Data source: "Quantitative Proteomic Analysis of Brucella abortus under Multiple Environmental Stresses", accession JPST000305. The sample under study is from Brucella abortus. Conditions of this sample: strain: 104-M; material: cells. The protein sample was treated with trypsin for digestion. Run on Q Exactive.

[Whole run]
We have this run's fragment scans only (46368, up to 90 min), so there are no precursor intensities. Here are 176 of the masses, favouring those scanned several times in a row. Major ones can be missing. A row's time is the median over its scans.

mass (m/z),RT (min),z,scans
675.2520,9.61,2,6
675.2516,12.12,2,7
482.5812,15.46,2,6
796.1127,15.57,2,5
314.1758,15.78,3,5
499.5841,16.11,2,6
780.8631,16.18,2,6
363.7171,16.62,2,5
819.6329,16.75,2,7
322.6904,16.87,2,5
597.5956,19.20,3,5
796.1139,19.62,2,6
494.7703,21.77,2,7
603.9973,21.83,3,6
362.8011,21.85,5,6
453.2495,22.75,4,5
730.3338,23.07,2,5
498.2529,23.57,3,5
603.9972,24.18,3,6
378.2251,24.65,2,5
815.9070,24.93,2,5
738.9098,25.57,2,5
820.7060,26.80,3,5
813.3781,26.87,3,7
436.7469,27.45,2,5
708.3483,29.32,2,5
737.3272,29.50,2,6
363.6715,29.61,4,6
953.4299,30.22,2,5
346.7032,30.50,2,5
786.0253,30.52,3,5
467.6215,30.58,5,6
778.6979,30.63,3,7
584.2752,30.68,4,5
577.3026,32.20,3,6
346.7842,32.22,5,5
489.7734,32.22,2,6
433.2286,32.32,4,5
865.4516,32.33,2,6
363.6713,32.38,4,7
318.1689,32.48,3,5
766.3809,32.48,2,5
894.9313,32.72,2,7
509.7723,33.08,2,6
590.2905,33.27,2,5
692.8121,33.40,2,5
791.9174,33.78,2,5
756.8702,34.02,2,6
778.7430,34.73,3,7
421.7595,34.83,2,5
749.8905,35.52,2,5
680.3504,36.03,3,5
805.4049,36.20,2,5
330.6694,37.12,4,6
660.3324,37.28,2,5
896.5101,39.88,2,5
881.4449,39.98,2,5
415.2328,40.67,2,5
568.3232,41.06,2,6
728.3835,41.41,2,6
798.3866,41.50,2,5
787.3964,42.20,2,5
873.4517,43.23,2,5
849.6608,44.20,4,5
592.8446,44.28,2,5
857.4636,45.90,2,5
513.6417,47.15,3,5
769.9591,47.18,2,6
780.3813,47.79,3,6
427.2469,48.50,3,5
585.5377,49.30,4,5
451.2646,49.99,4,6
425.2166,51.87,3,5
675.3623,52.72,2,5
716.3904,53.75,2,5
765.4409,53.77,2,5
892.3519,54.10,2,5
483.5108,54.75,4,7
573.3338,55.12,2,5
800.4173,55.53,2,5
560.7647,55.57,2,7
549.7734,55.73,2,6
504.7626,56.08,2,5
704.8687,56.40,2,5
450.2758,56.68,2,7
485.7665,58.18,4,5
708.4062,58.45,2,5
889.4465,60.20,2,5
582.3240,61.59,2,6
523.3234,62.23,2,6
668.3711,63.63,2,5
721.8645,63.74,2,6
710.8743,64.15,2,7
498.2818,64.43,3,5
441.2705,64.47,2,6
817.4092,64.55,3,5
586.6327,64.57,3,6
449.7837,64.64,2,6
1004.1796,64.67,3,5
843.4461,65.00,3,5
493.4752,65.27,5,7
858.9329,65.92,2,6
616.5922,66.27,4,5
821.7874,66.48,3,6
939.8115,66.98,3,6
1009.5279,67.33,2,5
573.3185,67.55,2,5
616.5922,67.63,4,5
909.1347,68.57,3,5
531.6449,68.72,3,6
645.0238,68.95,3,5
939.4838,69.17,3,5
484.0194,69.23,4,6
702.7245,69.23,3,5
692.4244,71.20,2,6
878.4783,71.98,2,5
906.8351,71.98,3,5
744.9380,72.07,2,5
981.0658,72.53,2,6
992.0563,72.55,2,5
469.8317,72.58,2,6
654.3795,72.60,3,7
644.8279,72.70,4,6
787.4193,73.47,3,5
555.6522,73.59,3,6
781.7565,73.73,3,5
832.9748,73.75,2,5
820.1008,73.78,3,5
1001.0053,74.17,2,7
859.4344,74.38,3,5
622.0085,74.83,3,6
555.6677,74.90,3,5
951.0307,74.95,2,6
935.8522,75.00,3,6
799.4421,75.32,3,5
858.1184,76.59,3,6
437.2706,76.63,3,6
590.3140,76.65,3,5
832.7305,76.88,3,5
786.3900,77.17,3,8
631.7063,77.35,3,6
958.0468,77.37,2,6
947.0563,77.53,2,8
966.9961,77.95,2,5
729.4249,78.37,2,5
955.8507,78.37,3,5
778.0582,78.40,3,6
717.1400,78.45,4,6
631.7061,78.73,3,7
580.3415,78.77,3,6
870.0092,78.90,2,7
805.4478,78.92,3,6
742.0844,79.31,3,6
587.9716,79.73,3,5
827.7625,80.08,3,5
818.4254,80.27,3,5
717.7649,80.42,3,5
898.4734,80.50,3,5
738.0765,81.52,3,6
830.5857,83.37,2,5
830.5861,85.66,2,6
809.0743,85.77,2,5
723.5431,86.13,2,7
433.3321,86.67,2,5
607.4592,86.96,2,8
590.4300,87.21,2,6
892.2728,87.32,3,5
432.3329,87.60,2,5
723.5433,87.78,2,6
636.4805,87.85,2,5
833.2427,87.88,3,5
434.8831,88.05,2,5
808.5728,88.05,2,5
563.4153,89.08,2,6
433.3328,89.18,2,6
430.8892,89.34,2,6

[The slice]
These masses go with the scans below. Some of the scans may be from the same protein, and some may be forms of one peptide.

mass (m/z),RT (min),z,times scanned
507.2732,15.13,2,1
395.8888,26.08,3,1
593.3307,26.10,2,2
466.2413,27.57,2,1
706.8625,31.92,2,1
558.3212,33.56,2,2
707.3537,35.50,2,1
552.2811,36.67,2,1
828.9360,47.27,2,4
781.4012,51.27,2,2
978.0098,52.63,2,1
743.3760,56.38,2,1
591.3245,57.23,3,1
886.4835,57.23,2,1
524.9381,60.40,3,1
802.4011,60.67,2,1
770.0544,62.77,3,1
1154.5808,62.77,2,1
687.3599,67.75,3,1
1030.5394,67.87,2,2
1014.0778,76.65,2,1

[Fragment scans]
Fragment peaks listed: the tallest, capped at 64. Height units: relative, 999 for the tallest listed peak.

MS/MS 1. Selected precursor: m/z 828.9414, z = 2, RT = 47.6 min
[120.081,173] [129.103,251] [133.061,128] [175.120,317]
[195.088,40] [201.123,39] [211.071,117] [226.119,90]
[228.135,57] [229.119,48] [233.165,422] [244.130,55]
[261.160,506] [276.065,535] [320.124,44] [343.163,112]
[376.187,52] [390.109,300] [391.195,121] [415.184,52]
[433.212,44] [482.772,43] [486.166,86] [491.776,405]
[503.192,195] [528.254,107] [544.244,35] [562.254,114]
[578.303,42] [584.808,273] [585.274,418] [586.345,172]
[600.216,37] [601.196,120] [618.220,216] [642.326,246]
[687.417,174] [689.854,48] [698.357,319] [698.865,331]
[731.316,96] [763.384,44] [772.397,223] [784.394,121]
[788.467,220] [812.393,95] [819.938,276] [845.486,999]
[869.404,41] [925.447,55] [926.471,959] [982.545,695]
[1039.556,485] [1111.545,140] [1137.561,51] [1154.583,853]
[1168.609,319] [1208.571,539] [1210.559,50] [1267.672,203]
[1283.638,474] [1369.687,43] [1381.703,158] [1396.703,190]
Annotated peaks:
- y1 +R, 175.120
- y6, 687.417
- y7 +T, 788.467
- y8 +G, 845.486
- y9 +H, 982.545
- y9 2+, 491.776
- y11 +GE, 1168.609
- y11 2+, 584.808
- y12 +D, 1283.638
- y12 2+, 642.326
- y13 2+ +I, 698.865
- y14 2+ +F, 772.397
- b2 +IF, 261.160
- b7, 812.393
- b13, 1369.687
- y9-H2O 2+, 482.772
- y13-H2O 2+, 689.854
- a2, 233.165
- prec-H2O 2+, 819.938
- internal HG, 195.088
- internal ID-CO, 201.123
- internal ID, 229.119
- internal FID, 376.187
- internal IDGE, 415.184
- internal FIDG, 433.212
- Imm-F, 120.081
Hits:
1. IFIDGEHGTTGLQIR	99%
From: N-acetyl-gamma-glutamyl-phosphate reductase (argC, Q57DW4)
Likely co-fragmented peptide: DC(cam)NLDIVELGHSER, 2+, precursor 828.89. Ions: b2 276.065, b3 390.109, y3 391.195, b4 503.192, y4 528.254, y5 585.274, b5 618.220, y6 698.357, y8 926.471, y9 1039.556, y10 1154.583, y11 1267.672, y12 1381.703

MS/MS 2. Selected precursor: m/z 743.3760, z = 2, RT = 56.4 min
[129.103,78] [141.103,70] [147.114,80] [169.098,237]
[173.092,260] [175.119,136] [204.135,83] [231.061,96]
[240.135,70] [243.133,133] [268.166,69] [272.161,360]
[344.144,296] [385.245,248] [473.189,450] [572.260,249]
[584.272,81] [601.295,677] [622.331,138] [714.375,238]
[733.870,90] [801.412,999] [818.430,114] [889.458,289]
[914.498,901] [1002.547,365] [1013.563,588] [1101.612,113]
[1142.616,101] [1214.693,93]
Annotated peaks:
- y1 +R, 175.119
- y5, 601.295
- y6 +I, 714.375
- y7 +S, 801.412
- y8 +I, 914.498
- y9 +V, 1013.563
- y10 +E, 1142.616
- b2 +DD, 231.061
- b3 +L, 344.144
- b4 +E, 473.189
- b5 +V, 572.260
- y5-NH3, 584.272
- internal LE, 243.133
Hits:
1. DDLEVISIPEAER	99%
From: N-acetyl-gamma-glutamyl-phosphate reductase (argC, Q57DW4)
Likely co-fragmented peptide: TAVLVLADGTVIEGK, 2+, precursor 743.43. Ions: y1 147.114, b2 173.092, y2 204.135, b3 272.161, b4 385.245, y8 818.430, y10 1002.547, y11 1101.612, y12 1214.693

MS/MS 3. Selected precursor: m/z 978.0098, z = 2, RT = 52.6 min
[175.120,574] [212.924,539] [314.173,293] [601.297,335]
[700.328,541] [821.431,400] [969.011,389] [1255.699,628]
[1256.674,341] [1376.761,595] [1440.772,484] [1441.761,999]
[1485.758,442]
Relative to scan 2, this peptide measures about 469.27 Da heavier. Recurring here: scan 2's y1 and y5. Shifted by that mass: scan 2's b2 to 700.328 (b6 here).
Annotated peaks:
- y1 +R, 175.120
- y5, 601.297
- y11, 1255.699
- y13 +DD, 1485.758
- y14 2+ +R, 821.431
- b3 +LAE, 314.173
- b6 +RDD, 700.328
- prec-H2O 2+, 969.011
Hits:
1. LAERDDLEVISIPEAER	90%
From: N-acetyl-gamma-glutamyl-phosphate reductase (argC, Q57DW4)

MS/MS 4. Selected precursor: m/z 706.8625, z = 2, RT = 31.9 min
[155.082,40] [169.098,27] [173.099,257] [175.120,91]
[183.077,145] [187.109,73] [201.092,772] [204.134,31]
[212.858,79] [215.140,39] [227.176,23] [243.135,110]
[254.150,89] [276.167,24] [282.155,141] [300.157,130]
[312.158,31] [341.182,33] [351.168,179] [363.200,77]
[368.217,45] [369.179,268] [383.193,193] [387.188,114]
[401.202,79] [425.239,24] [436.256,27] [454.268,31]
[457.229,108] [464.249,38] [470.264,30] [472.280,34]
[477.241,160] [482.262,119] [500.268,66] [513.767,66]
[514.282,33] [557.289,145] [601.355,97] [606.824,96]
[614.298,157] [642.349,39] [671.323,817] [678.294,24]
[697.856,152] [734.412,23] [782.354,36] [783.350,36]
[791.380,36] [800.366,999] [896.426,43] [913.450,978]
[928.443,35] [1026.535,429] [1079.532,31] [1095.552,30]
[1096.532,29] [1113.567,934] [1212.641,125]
Annotated peaks:
- y1 +R, 175.120
- y2 +T, 276.167
- y3 +S, 363.200
- y4 +N, 477.241
- y5 +H, 614.298
- y6 +G, 671.323
- y7 +E, 800.366
- y8 +L, 913.450
- y8 2+, 457.229
- y9 +L, 1026.535
- y9 2+, 513.767
- y10 +S, 1113.567
- y10 2+, 557.289
- y11 +V, 1212.641
- y11 2+, 606.824
- y12 2+ +A, 642.349
- b3 +EAV, 300.157
- b4 +S, 387.188
- b5 +L, 500.268
- y7-H2O, 782.354
- y7-NH3, 783.350
- y8-NH3, 896.426
- y10-H2O, 1095.552
- y10-NH3, 1096.532
- b2-H2O, 183.077
- b4-H2O, 369.179
- b5-H2O, 482.262
- a5, 472.280
- prec-H2O 2+, 697.856
- internal VS-H2O, 169.098
- internal VS, 187.109
- internal LE-CO, 215.140
- internal LL, 227.176
- internal LE, 243.135
Hits:
1. EAVSLLEGHNSTR	99%
From: N-acetyl-gamma-glutamyl-phosphate reductase (argC, Q57DW4)

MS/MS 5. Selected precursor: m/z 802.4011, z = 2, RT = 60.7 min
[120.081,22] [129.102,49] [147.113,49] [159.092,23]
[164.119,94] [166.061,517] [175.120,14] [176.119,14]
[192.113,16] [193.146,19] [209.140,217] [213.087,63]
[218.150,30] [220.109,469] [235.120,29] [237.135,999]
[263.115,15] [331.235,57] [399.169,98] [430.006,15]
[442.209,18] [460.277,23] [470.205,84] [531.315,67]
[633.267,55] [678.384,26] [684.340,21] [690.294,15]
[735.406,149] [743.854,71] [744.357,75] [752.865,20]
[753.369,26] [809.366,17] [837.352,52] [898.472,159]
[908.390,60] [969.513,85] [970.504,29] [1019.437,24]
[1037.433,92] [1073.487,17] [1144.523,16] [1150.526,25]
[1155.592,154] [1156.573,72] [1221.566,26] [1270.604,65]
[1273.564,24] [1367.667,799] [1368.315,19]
Annotated peaks:
- y1 +K, 147.113
- y2 +A, 218.150
- y3 +L, 331.235
- y4 +E, 460.277
- y5 +A, 531.315
- y6 +F, 678.384
- y7 +G, 735.406
- y8 +Y, 898.472
- y9 +A, 969.513
- y10 +W, 1155.592
- y11 +D, 1270.604
- y12 +P, 1367.667
- y12 2+, 684.340
- y13 2+ +H, 752.865
- b2 +VH, 237.135
- b9, 1073.487
- b10 +A, 1144.523
- b11 +E, 1273.564
- y1-H2O, 129.102
- y13-H2O 2+, 743.854
- y13-NH3 2+, 744.357
- a2, 209.140
- internal PD, 213.087
- internal HP, 235.120
- internal PDW, 399.169
- internal PDWA, 470.205
- internal PDWAY, 633.267
- internal PDWAYG, 690.294
- Imm-F, 120.081
- Imm-W, 159.092
- y13 2+ isotope, 753.369
Hits:
1. VHPDWAYGFAELAK	99%
From: N-acetyl-gamma-glutamyl-phosphate reductase (argC, Q57DW4)

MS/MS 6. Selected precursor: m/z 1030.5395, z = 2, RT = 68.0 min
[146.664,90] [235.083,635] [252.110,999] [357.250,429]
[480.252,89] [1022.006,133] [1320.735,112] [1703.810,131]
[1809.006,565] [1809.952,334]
Annotated peaks:
- y3 +PLK, 357.250
- y12, 1320.735
- b2 +NH, 252.110
- b15, 1703.810
- b2-NH3, 235.083
- prec-NH3 2+, 1022.006
Hits:
1. NHPDYLAANNFLYGLPLK	60%
2. another sequence or form	40%
From: N-acetyl-gamma-glutamyl-phosphate reductase (argC, Q57DW4), if the peptide is right

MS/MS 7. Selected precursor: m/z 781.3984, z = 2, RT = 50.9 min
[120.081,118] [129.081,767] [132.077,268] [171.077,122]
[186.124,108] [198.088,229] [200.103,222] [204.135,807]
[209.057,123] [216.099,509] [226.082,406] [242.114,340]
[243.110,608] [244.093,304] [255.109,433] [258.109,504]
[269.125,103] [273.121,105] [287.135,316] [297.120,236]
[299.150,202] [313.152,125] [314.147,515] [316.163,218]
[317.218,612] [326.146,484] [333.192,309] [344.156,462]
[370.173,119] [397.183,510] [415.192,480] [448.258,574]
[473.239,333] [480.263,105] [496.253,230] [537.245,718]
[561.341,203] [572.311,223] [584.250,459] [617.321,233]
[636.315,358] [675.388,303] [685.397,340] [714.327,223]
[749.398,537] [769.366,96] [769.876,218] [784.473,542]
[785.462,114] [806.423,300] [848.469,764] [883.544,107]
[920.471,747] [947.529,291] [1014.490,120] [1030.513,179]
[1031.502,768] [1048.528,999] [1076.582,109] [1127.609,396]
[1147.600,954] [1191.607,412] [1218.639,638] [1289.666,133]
Annotated peaks:
- y2 +GK, 204.135
- y3 +L, 317.218
- y4 +M, 448.258
- y5 +L, 561.341
- y6 +N, 675.388
- y7 +M, 806.423
- y8 +N, 920.471
- y9 +Q, 1048.528
- y10 +V, 1147.600
- y11 +A, 1218.639
- y12 +A, 1289.666
- b3 +GAS, 216.099
- b4 +G, 273.121
- b5 +A, 344.156
- b6 +A, 415.192
- y2-H2O, 186.124
- y9-NH3, 1031.502
- b3-H2O, 198.088
- b4-H2O, 255.109
- b5-H2O, 326.146
- b6-H2O, 397.183
- b7-H2O, 496.253
- a5, 316.163
- internal GAA, 200.103
- internal QN, 243.110
- internal ASGA, 287.135
Hits:
1. GASGAAVQNMNLMLGK	99%
From: N-acetyl-gamma-glutamyl-phosphate reductase (argC, Q57DW4)

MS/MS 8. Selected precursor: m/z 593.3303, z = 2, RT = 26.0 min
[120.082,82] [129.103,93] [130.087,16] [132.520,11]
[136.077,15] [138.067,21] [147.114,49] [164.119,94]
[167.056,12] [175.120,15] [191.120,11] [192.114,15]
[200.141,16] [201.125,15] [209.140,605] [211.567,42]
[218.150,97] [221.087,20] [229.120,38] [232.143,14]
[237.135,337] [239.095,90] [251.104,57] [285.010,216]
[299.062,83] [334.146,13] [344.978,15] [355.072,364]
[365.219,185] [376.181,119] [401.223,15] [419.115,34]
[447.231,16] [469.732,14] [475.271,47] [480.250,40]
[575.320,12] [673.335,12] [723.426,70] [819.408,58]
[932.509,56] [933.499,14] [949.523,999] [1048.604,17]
Annotated peaks:
- y1 +R, 175.120
- y2 +G, 232.143
- y6, 723.426
- y8 +PE, 949.523
- y8 2+, 475.271
- y9 +V, 1048.604
- b2 +HV, 237.135
- y8-NH3, 932.509
- a2, 209.140
Hits:
1. HVPELQLHGR	99%
From: N-acetyl-gamma-glutamyl-phosphate reductase (argC, Q57DW4)

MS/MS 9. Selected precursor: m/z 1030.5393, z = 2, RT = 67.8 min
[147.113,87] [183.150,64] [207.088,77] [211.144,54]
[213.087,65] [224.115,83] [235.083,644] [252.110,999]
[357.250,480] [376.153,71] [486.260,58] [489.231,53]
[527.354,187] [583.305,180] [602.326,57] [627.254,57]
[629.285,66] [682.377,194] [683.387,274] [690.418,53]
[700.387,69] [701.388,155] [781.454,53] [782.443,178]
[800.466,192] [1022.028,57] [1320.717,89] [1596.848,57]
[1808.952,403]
Annotated peaks:
- y1 +K, 147.113
- y3 +PL, 357.250
- y5 +GL, 527.354
- y6 +Y, 690.418
- y12, 1320.717
- y16, 1808.952
- b2 +NH, 252.110
- b5 +PDY, 627.254
- b11 2+, 629.285
- b2-NH3, 235.083
- a2, 224.115
- prec-NH3 2+, 1022.028
- internal LP-CO, 183.150
- internal LP, 211.144
- internal PD, 213.087
- internal PDYL, 489.231
Hits:
1. NHPDYLAANNFLYGLPLK	99%
From: N-acetyl-gamma-glutamyl-phosphate reductase (argC, Q57DW4)

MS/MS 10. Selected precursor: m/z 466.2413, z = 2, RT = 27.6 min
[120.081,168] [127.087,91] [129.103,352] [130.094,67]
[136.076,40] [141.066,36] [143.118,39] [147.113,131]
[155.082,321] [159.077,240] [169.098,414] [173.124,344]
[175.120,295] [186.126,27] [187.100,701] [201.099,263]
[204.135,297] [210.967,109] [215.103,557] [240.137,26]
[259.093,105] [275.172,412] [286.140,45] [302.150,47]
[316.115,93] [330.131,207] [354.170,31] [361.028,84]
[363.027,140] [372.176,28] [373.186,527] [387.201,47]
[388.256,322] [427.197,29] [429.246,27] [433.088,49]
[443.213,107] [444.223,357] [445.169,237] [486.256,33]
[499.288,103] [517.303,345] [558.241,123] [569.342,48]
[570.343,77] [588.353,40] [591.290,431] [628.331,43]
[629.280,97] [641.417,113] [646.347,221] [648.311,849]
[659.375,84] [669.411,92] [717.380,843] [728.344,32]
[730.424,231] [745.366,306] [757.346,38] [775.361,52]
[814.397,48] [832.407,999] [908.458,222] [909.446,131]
Annotated peaks:
- y1 +K, 147.113
- y2 +G, 204.135
- y3 +A, 275.172
- y4 +L, 388.256
- y5 +E, 517.303
- y6 +E, 646.347
- y7 +A, 717.380
- y8 +D, 832.407
- b2 +VD, 215.103
- b3 +A, 286.140
- b7, 728.344
- y1-H2O, 129.103
- y5-H2O, 499.288
- y6-H2O, 628.331
- y8-H2O, 814.397
- internal DAE, 316.115
- internal AEE, 330.131
- internal EEL, 372.176
- internal AEEL, 443.213
Hits:
1. VDAEELAGK	99%
From: N-acetyl-gamma-glutamyl-phosphate reductase (argC, Q57DW4)

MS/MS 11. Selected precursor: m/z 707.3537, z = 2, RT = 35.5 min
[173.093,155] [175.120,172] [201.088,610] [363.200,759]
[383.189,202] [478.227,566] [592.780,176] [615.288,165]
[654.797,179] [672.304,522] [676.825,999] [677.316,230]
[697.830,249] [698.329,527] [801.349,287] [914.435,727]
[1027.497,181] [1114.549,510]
Relative to scan 4, the neutral mass is about 0.98 Da heavier. Shared peaks include scan 4's y1 and y3. Moved by the same mass: scan 4's y4 to 478.227, y5 to 615.288, y6 to 672.304, y7 to 801.349, y8 to 914.435.
Annotated peaks:
- y1 +R, 175.120
- y3 +ST, 363.200
- y4 +N(deam), 478.227
- y5 +H, 615.288
- y6 +G, 672.304
- y7 +E, 801.349
- y8 +L, 914.435
- y10 +SL, 1114.549
- b2 +EA, 201.088
- a2, 173.093
Hits:
1. EAVSLLEGHN(deam)STR	99%
From: N-acetyl-gamma-glutamyl-phosphate reductase (argC, Q57DW4)

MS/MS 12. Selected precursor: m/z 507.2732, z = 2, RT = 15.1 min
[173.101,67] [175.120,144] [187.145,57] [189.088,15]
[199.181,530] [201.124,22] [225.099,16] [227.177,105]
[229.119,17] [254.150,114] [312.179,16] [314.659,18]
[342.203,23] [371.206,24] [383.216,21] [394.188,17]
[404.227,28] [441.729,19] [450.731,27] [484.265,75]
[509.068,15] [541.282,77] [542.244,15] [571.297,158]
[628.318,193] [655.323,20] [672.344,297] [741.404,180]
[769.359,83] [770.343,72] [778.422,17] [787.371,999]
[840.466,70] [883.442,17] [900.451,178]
Annotated peaks:
- y1 +R, 175.120
- y2 +H, 312.179
- y3 +A, 383.216
- y4 +T, 484.265
- y5 +S, 571.297
- y6 +T, 672.344
- y7 +D, 787.371
- y7 2+, 394.188
- y8 +I, 900.451
- y8 2+, 450.731
- b2 +II, 227.177
- b3 +D, 342.203
- y6-NH3, 655.323
- y7-H2O, 769.359
- y7-NH3, 770.343
- y8-H2O 2+, 441.729
- a2, 199.181
- internal TS, 189.088
- internal ID-CO, 201.124
- internal ID, 229.119
Hits:
1. IIDTSTAHR	99%
From: N-acetyl-gamma-glutamyl-phosphate reductase (argC, Q57DW4)

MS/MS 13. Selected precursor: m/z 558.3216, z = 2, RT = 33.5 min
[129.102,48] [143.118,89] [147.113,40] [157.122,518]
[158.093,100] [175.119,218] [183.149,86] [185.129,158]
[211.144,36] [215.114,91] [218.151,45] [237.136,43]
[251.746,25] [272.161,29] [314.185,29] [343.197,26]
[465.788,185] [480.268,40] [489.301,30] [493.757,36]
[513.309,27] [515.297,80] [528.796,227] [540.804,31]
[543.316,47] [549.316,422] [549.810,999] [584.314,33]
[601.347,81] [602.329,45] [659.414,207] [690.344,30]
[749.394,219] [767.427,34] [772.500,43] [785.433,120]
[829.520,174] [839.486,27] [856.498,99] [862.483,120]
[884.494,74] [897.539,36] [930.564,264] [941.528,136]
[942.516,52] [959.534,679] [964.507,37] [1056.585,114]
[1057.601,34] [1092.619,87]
Annotated peaks:
- y1 +R, 175.119
- y5, 515.297
- y6 +S, 602.329
- y7 +F, 749.394
- y8 +I, 862.483
- y9 +P, 959.534
- y9 2+, 480.268
- b5, 601.347
- b7 +PS, 785.433
- b8 +V, 884.494
- b9 +G, 941.528
- y1-NH3, 158.093
- y2-NH3, 215.114
- y3-NH3, 314.185
- y9-NH3, 942.516
- b2-NH3, 237.136
- b5-NH3, 584.314
- b7-H2O, 767.427
- prec-H2O 2+, 549.316
- prec-NH3 2+, 549.810
- internal PI-CO, 183.149
- internal PI, 211.144
Hits:
1. RPIFSPSVGR	99%
From: N-acetyl-gamma-glutamyl-phosphate reductase (argC, Q57DW4)

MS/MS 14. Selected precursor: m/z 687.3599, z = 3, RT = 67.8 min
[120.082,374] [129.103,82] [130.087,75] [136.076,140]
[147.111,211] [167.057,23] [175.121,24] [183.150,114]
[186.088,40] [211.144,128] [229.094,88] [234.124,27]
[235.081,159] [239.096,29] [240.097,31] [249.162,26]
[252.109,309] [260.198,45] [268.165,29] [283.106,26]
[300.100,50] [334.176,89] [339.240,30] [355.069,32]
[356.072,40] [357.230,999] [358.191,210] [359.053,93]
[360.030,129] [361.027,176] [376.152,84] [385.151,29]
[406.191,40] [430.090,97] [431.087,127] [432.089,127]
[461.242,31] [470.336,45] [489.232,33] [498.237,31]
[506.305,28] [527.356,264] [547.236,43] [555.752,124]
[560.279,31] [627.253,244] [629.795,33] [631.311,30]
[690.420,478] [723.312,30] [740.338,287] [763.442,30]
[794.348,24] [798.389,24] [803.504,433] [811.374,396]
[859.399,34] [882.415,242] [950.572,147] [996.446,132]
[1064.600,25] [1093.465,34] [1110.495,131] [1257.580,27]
The same neutral mass as scan 9, at another charge and at about the same time. Recurring here: that scan's b2, b5, y1, y5 and y6.
Annotated peaks:
- y1 +K, 147.111
- y2 +L, 260.198
- y4 +LP, 470.336
- y5 +G, 527.356
- y6 +Y, 690.420
- y7 +L, 803.504
- y8 +F, 950.572
- b2 +NH, 252.109
- b5 +PDY, 627.253
- b6 +L, 740.338
- b7 +A, 811.374
- b7 2+, 406.191
- b8 +A, 882.415
- b9 +N, 996.446
- b10 +N, 1110.495
- b10 2+, 555.752
- y1-H2O, 129.103
- y1-NH3, 130.087
- y3-H2O, 339.240
- b2-NH3, 235.081
- b6-NH3, 723.312
- b7-NH3, 794.348
- b10-NH3, 1093.465
- b10-NH3 2+, 547.236
- internal LP-CO, 183.150
- internal AN, 186.088
- internal LP, 211.144
- internal NN, 229.094
- internal GLP, 268.165
- internal LYG, 334.176
- internal PDY, 376.152
- internal PDYL, 489.232
- internal PDYLAA, 631.311
- Imm-F, 120.082
- Imm-Y, 136.076
Hits:
1. NHPDYLAANNFLYGLPLK	99%
From: N-acetyl-gamma-glutamyl-phosphate reductase (argC, Q57DW4)

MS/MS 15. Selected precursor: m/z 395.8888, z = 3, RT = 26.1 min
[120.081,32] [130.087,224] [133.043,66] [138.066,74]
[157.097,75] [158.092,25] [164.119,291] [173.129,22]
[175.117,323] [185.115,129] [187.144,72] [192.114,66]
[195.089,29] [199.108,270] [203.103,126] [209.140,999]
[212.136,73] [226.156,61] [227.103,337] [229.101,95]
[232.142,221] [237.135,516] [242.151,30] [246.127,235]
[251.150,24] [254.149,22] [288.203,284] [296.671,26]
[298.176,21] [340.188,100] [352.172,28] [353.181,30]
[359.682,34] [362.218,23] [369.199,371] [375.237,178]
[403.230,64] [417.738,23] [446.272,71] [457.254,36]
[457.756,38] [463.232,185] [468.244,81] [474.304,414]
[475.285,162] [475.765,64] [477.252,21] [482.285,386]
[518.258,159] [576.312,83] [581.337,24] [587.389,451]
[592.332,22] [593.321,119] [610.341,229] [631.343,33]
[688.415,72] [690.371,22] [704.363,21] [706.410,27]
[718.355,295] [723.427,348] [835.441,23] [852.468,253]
The same neutral mass as scan 8, at another charge and at about the same time. The peaks in common include scan 8's b2, y1, y2 and y6.
Annotated peaks:
- y1 +R, 175.117
- y2 +G, 232.142
- y3 +H, 369.199
- y4 +L, 482.285
- y5 +Q, 610.341
- y6 +L, 723.427
- y6 2+, 362.218
- y7 +E, 852.468
- b2 +HV, 237.135
- b4 +PE, 463.232
- b5 +L, 576.312
- b6 +Q, 704.363
- y1-NH3, 158.092
- y3-NH3, 352.172
- y5-NH3, 593.321
- y6-NH3, 706.410
- y7-NH3, 835.441
- y7-H2O 2+, 417.738
- a2, 209.140
- internal HG, 195.089
- internal PE-CO, 199.108
- internal PE, 227.103
- internal LQ, 242.151
- internal LH, 251.150
- internal PEL, 340.188
- internal PELQ, 468.244
Hits:
1. HVPELQLHGR	99%
From: N-acetyl-gamma-glutamyl-phosphate reductase (argC, Q57DW4)

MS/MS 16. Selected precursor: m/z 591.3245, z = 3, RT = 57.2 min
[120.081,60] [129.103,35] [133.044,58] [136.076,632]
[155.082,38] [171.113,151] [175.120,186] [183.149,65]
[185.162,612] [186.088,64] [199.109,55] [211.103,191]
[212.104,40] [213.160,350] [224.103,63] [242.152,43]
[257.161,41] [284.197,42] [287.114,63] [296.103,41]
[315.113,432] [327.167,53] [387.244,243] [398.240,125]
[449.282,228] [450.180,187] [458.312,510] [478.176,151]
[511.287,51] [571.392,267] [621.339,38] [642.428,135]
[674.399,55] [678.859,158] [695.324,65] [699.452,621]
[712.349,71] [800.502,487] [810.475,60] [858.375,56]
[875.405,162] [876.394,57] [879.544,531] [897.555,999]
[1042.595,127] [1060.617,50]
Annotated peaks:
- y1 +R, 175.120
- y4 +ALV, 458.312
- y5 +I, 571.392
- y6 +A, 642.428
- y7 +G, 699.452
- y8 +T, 800.502
- y9 +P, 897.555
- y9 2+, 449.282
- y10 +Y, 1060.617
- b2 +LV, 213.160
- b3 +A, 284.197
- b4 +N, 398.240
- b7 +PGC(cam), 712.349
- b8 +Y, 875.405
- y2-NH3, 257.161
- y9-H2O, 879.544
- y10-H2O, 1042.595
- y13-H2O 2+, 678.859
- b7-NH3, 695.324
- b8-NH3, 858.375
- a2, 185.162
- internal PG, 155.082
- internal VA, 171.113
- internal AN, 186.088
- internal PT, 199.109
- internal NP, 212.104
- internal GAI, 242.152
- internal PGC(cam), 315.113
- internal PTGA, 327.167
- internal PGC(cam)Y, 478.176
- internal PTGAIA, 511.287
- Imm-C(cam), 133.044
- Imm-Y, 136.076
Hits:
1. LVANPGC(cam)YPTGAIALVR	99%
From: N-acetyl-gamma-glutamyl-phosphate reductase (argC, Q57DW4)

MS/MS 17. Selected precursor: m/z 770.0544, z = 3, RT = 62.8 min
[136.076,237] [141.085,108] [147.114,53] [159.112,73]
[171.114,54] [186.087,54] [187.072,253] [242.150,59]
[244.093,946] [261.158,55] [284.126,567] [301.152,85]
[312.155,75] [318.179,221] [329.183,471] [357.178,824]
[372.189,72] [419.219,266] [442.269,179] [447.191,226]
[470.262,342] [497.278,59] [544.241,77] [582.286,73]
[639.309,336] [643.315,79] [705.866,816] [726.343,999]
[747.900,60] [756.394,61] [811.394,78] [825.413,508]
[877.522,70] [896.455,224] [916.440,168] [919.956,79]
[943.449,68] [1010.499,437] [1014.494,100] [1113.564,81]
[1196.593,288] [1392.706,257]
Annotated peaks:
- y1 +K, 147.114
- y3 +GG, 261.158
- y4 +G, 318.179
- y5 +T, 419.219
- y6 +Y, 582.286
- y7 +G, 639.309
- y8 +S, 726.343
- y9 +V, 825.413
- y10 +A, 896.455
- y11 +N, 1010.499
- y13 +SV, 1196.593
- y15 +PV, 1392.706
- y19 2+, 919.956
- b2 +DA, 187.072
- b3 +G, 244.093
- b4 +L, 357.178
- b5 +L, 470.262
- b9, 916.440
- y4-NH3, 301.152
- a4, 329.183
- a5, 442.269
- internal GL, 171.114
- internal NA, 186.087
- internal AGL, 242.150
- internal PAD, 284.126
- internal SVNA, 372.189
- internal PADY, 447.191
- internal PADYP, 544.241
- internal PADYPV, 643.315
- Imm-Y, 136.076
Hits:
1. DAGLLPADYPVSVNAVSGYTGGGK	99%
From: N-acetyl-gamma-glutamyl-phosphate reductase (argC, Q57DW4)

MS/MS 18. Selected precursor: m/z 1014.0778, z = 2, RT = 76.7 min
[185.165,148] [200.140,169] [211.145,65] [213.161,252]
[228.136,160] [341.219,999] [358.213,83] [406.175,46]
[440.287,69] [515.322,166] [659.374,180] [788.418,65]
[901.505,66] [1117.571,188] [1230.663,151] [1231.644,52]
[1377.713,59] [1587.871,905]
Annotated peaks:
- y5, 515.322
- y7 +GS, 659.374
- y8 +E, 788.418
- y9 +L, 901.505
- y11 +SE, 1117.571
- y12 +L, 1230.663
- y13 +F, 1377.713
- y15 +PL, 1587.871
- b2 +IV, 213.161
- b3 +Q, 341.219
- b4 +V, 440.287
- y2-H2O, 200.140
- a2, 185.165
- internal PL, 211.145
- internal VQ, 228.136
- internal PLF, 358.213
Hits:
1. IVQVPLFLSELEGSPSLAK	99%
From: N-acetyl-gamma-glutamyl-phosphate reductase (argC, Q57DW4)

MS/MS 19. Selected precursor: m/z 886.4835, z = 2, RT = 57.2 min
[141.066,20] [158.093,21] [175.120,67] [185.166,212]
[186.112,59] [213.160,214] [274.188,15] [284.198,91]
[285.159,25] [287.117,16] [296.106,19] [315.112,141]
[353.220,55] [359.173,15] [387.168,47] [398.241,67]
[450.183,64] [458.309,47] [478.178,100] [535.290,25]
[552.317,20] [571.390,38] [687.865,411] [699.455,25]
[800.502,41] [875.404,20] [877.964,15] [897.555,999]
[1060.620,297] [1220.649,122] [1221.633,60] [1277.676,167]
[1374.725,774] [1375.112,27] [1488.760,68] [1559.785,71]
Same neutral mass as scan 16, in a different charge state and at about the same time. The peaks in common include that scan's b8, y1, y4, y5, y7, y8, y9 and y10.
Annotated peaks:
- y1 +R, 175.120
- y2 +V, 274.188
- y4 +AL, 458.309
- y5 +I, 571.390
- y7 +GA, 699.455
- y8 +T, 800.502
- y9 +P, 897.555
- y10 +Y, 1060.620
- y11 +C(cam), 1220.649
- y12 +G, 1277.676
- y13 +P, 1374.725
- y13 2+, 687.865
- y14 +N, 1488.760
- b2 +LV, 213.160
- b3 +A, 284.198
- b4 +N, 398.241
- b6 +PG, 552.317
- b8 +C(cam)Y, 875.404
- y1-NH3, 158.093
- b6-NH3, 535.290
- a2, 185.166
- prec-NH3 2+, 877.964
- internal VAN, 285.159
- internal PGC(cam), 315.112
- internal PGC(cam)Y, 478.178
Hits:
1. LVANPGC(cam)YPTGAIALVR	99%
From: N-acetyl-gamma-glutamyl-phosphate reductase (argC, Q57DW4)

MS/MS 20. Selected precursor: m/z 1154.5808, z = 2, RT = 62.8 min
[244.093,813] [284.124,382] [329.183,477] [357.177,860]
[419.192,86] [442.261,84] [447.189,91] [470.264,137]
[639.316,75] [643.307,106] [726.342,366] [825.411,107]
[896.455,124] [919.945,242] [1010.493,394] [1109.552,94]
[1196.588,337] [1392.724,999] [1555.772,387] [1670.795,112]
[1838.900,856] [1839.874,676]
Same neutral mass as scan 17, in a different charge state and at about the same time. Recurring here: scan 17's y7, y8, y9, y10, y11, y13, y15 and y19 2+.
Annotated peaks:
- y7, 639.316
- y8 +S, 726.342
- y9 +V, 825.411
- y10 +A, 896.455
- y11 +N, 1010.493
- y12 +V, 1109.552
- y13 +S, 1196.588
- y15 +PV, 1392.724
- y16 +Y, 1555.772
- y17 +D, 1670.795
- y19 +PA, 1838.900
- y19 2+, 919.945
- b3 +DAG, 244.093
- b4 +L, 357.177
- b5 +L, 470.264
- a4, 329.183
- internal PAD, 284.124
- internal PADY, 447.189
- internal PADYPV, 643.307
Hits:
1. DAGLLPADYPVSVNAVSGYTGGGK	99%
From: N-acetyl-gamma-glutamyl-phosphate reductase (argC, Q57DW4)

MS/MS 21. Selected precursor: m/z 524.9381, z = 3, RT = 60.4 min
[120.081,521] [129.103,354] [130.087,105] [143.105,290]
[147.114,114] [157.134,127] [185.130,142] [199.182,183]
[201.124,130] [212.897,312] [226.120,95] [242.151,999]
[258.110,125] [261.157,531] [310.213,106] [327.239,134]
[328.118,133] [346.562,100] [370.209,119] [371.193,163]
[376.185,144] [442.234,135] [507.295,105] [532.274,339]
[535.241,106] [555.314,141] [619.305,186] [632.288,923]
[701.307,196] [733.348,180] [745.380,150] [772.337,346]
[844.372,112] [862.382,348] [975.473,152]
Annotated peaks:
- y1 +K, 147.114
- y5, 535.241
- y6 +P, 632.288
- y7 +L, 745.380
- b3 +AAD, 258.110
- b4 +I, 371.193
- b5 +A, 442.234
- b6 +I, 555.314
- y1-H2O, 129.103
- y1-NH3, 130.087
- internal PDD, 328.118
Hits:
1. AADIAILC(cam)LPDDASK	99%
From: N-acetyl-gamma-glutamyl-phosphate reductase (argC, Q57DW4)
Likely co-fragmented peptide: GALIAGLIENSGVDNK, 3+, precursor 524.29. Ions: b3 242.151, y2 261.157, y3 376.185, y5 532.274, y6 619.305, y7 733.348

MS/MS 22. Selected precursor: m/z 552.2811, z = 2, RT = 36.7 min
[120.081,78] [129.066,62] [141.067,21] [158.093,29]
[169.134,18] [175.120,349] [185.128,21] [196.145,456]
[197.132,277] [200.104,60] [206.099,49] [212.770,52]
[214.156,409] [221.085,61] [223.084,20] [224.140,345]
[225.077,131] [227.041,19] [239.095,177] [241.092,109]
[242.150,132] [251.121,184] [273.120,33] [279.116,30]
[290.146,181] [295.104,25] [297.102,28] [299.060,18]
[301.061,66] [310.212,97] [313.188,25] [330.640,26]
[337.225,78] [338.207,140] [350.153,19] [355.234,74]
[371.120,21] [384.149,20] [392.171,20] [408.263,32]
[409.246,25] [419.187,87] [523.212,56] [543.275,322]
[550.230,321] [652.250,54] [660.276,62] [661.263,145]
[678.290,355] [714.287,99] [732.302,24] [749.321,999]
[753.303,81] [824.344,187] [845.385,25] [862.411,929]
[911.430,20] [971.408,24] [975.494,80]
Annotated peaks:
- y1 +R, 175.120
- y2 +D, 290.146
- y3 +E, 419.187
- y4 +M, 550.230
- y5 +Q, 678.290
- y6 +A, 749.321
- y7 +I, 862.411
- y8 +L, 975.494
- b2 +QL, 242.150
- b3 +I, 355.234
- y1-NH3, 158.093
- y2-NH3, 273.120
- y5-H2O, 660.276
- y5-NH3, 661.263
- y5-H2O 2+, 330.640
- y6-NH3, 732.302
- y7-NH3, 845.385
- b2-H2O, 224.140
- b3-H2O, 337.225
- b3-NH3, 338.207
- b4-H2O, 408.263
- b4-NH3, 409.246
- b8-H2O, 911.430
- a2, 214.156
- prec-H2O 2+, 543.275
- internal IA, 185.128
- internal AQ, 200.104
- internal IAQ, 313.188
Hits:
1. QLIAQMEDR	99%
From: N-acetyl-gamma-glutamyl-phosphate reductase (argC, Q57DW4)

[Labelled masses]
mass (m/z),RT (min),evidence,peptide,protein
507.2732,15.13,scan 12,IIDTSTAHR,argC
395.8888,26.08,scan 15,HVPELQLHGR,argC
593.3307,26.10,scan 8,HVPELQLHGR,argC
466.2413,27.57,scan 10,VDAEELAGK,argC
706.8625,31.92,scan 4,EAVSLLEGHNSTR,argC
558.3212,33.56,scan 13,RPIFSPSVGR,argC
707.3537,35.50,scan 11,EAVSLLEGHN(deam)STR,argC
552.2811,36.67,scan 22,QLIAQMEDR,argC
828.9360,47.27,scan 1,IFIDGEHGTTGLQIR,argC
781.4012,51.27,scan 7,GASGAAVQNMNLMLGK,argC
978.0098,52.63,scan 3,LAERDDLEVISIPEAER,argC
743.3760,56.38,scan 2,DDLEVISIPEAER,argC
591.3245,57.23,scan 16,LVANPGC(cam)YPTGAIALVR,argC
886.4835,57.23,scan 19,LVANPGC(cam)YPTGAIALVR,argC
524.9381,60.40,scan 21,AADIAILC(cam)LPDDASK,argC
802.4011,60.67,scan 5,VHPDWAYGFAELAK,argC
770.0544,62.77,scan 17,DAGLLPADYPVSVNAVSGYTGGGK,argC
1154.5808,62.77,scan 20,DAGLLPADYPVSVNAVSGYTGGGK,argC
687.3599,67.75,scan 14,NHPDYLAANNFLYGLPLK,argC
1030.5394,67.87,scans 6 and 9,NHPDYLAANNFLYGLPLK,argC
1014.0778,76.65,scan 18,IVQVPLFLSELEGSPSLAK,argC

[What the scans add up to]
- Scans 1, 2, 3, 4, 5, 7, 8, 9, 10, 11, 12, 13, 14, 15, 16, 17, 18, 19, 20, 21 and 22: 16 peptides of N-acetyl-gamma-glutamyl-phosphate reductase (argC, Q57DW4). These scans cover residues 5-19, 22-38, 50-100, 111-127, 131-181, 184-193, 197-206, 212-230, 259-267 and 295-310 of its 310 residues. Scan 6 may belong here too.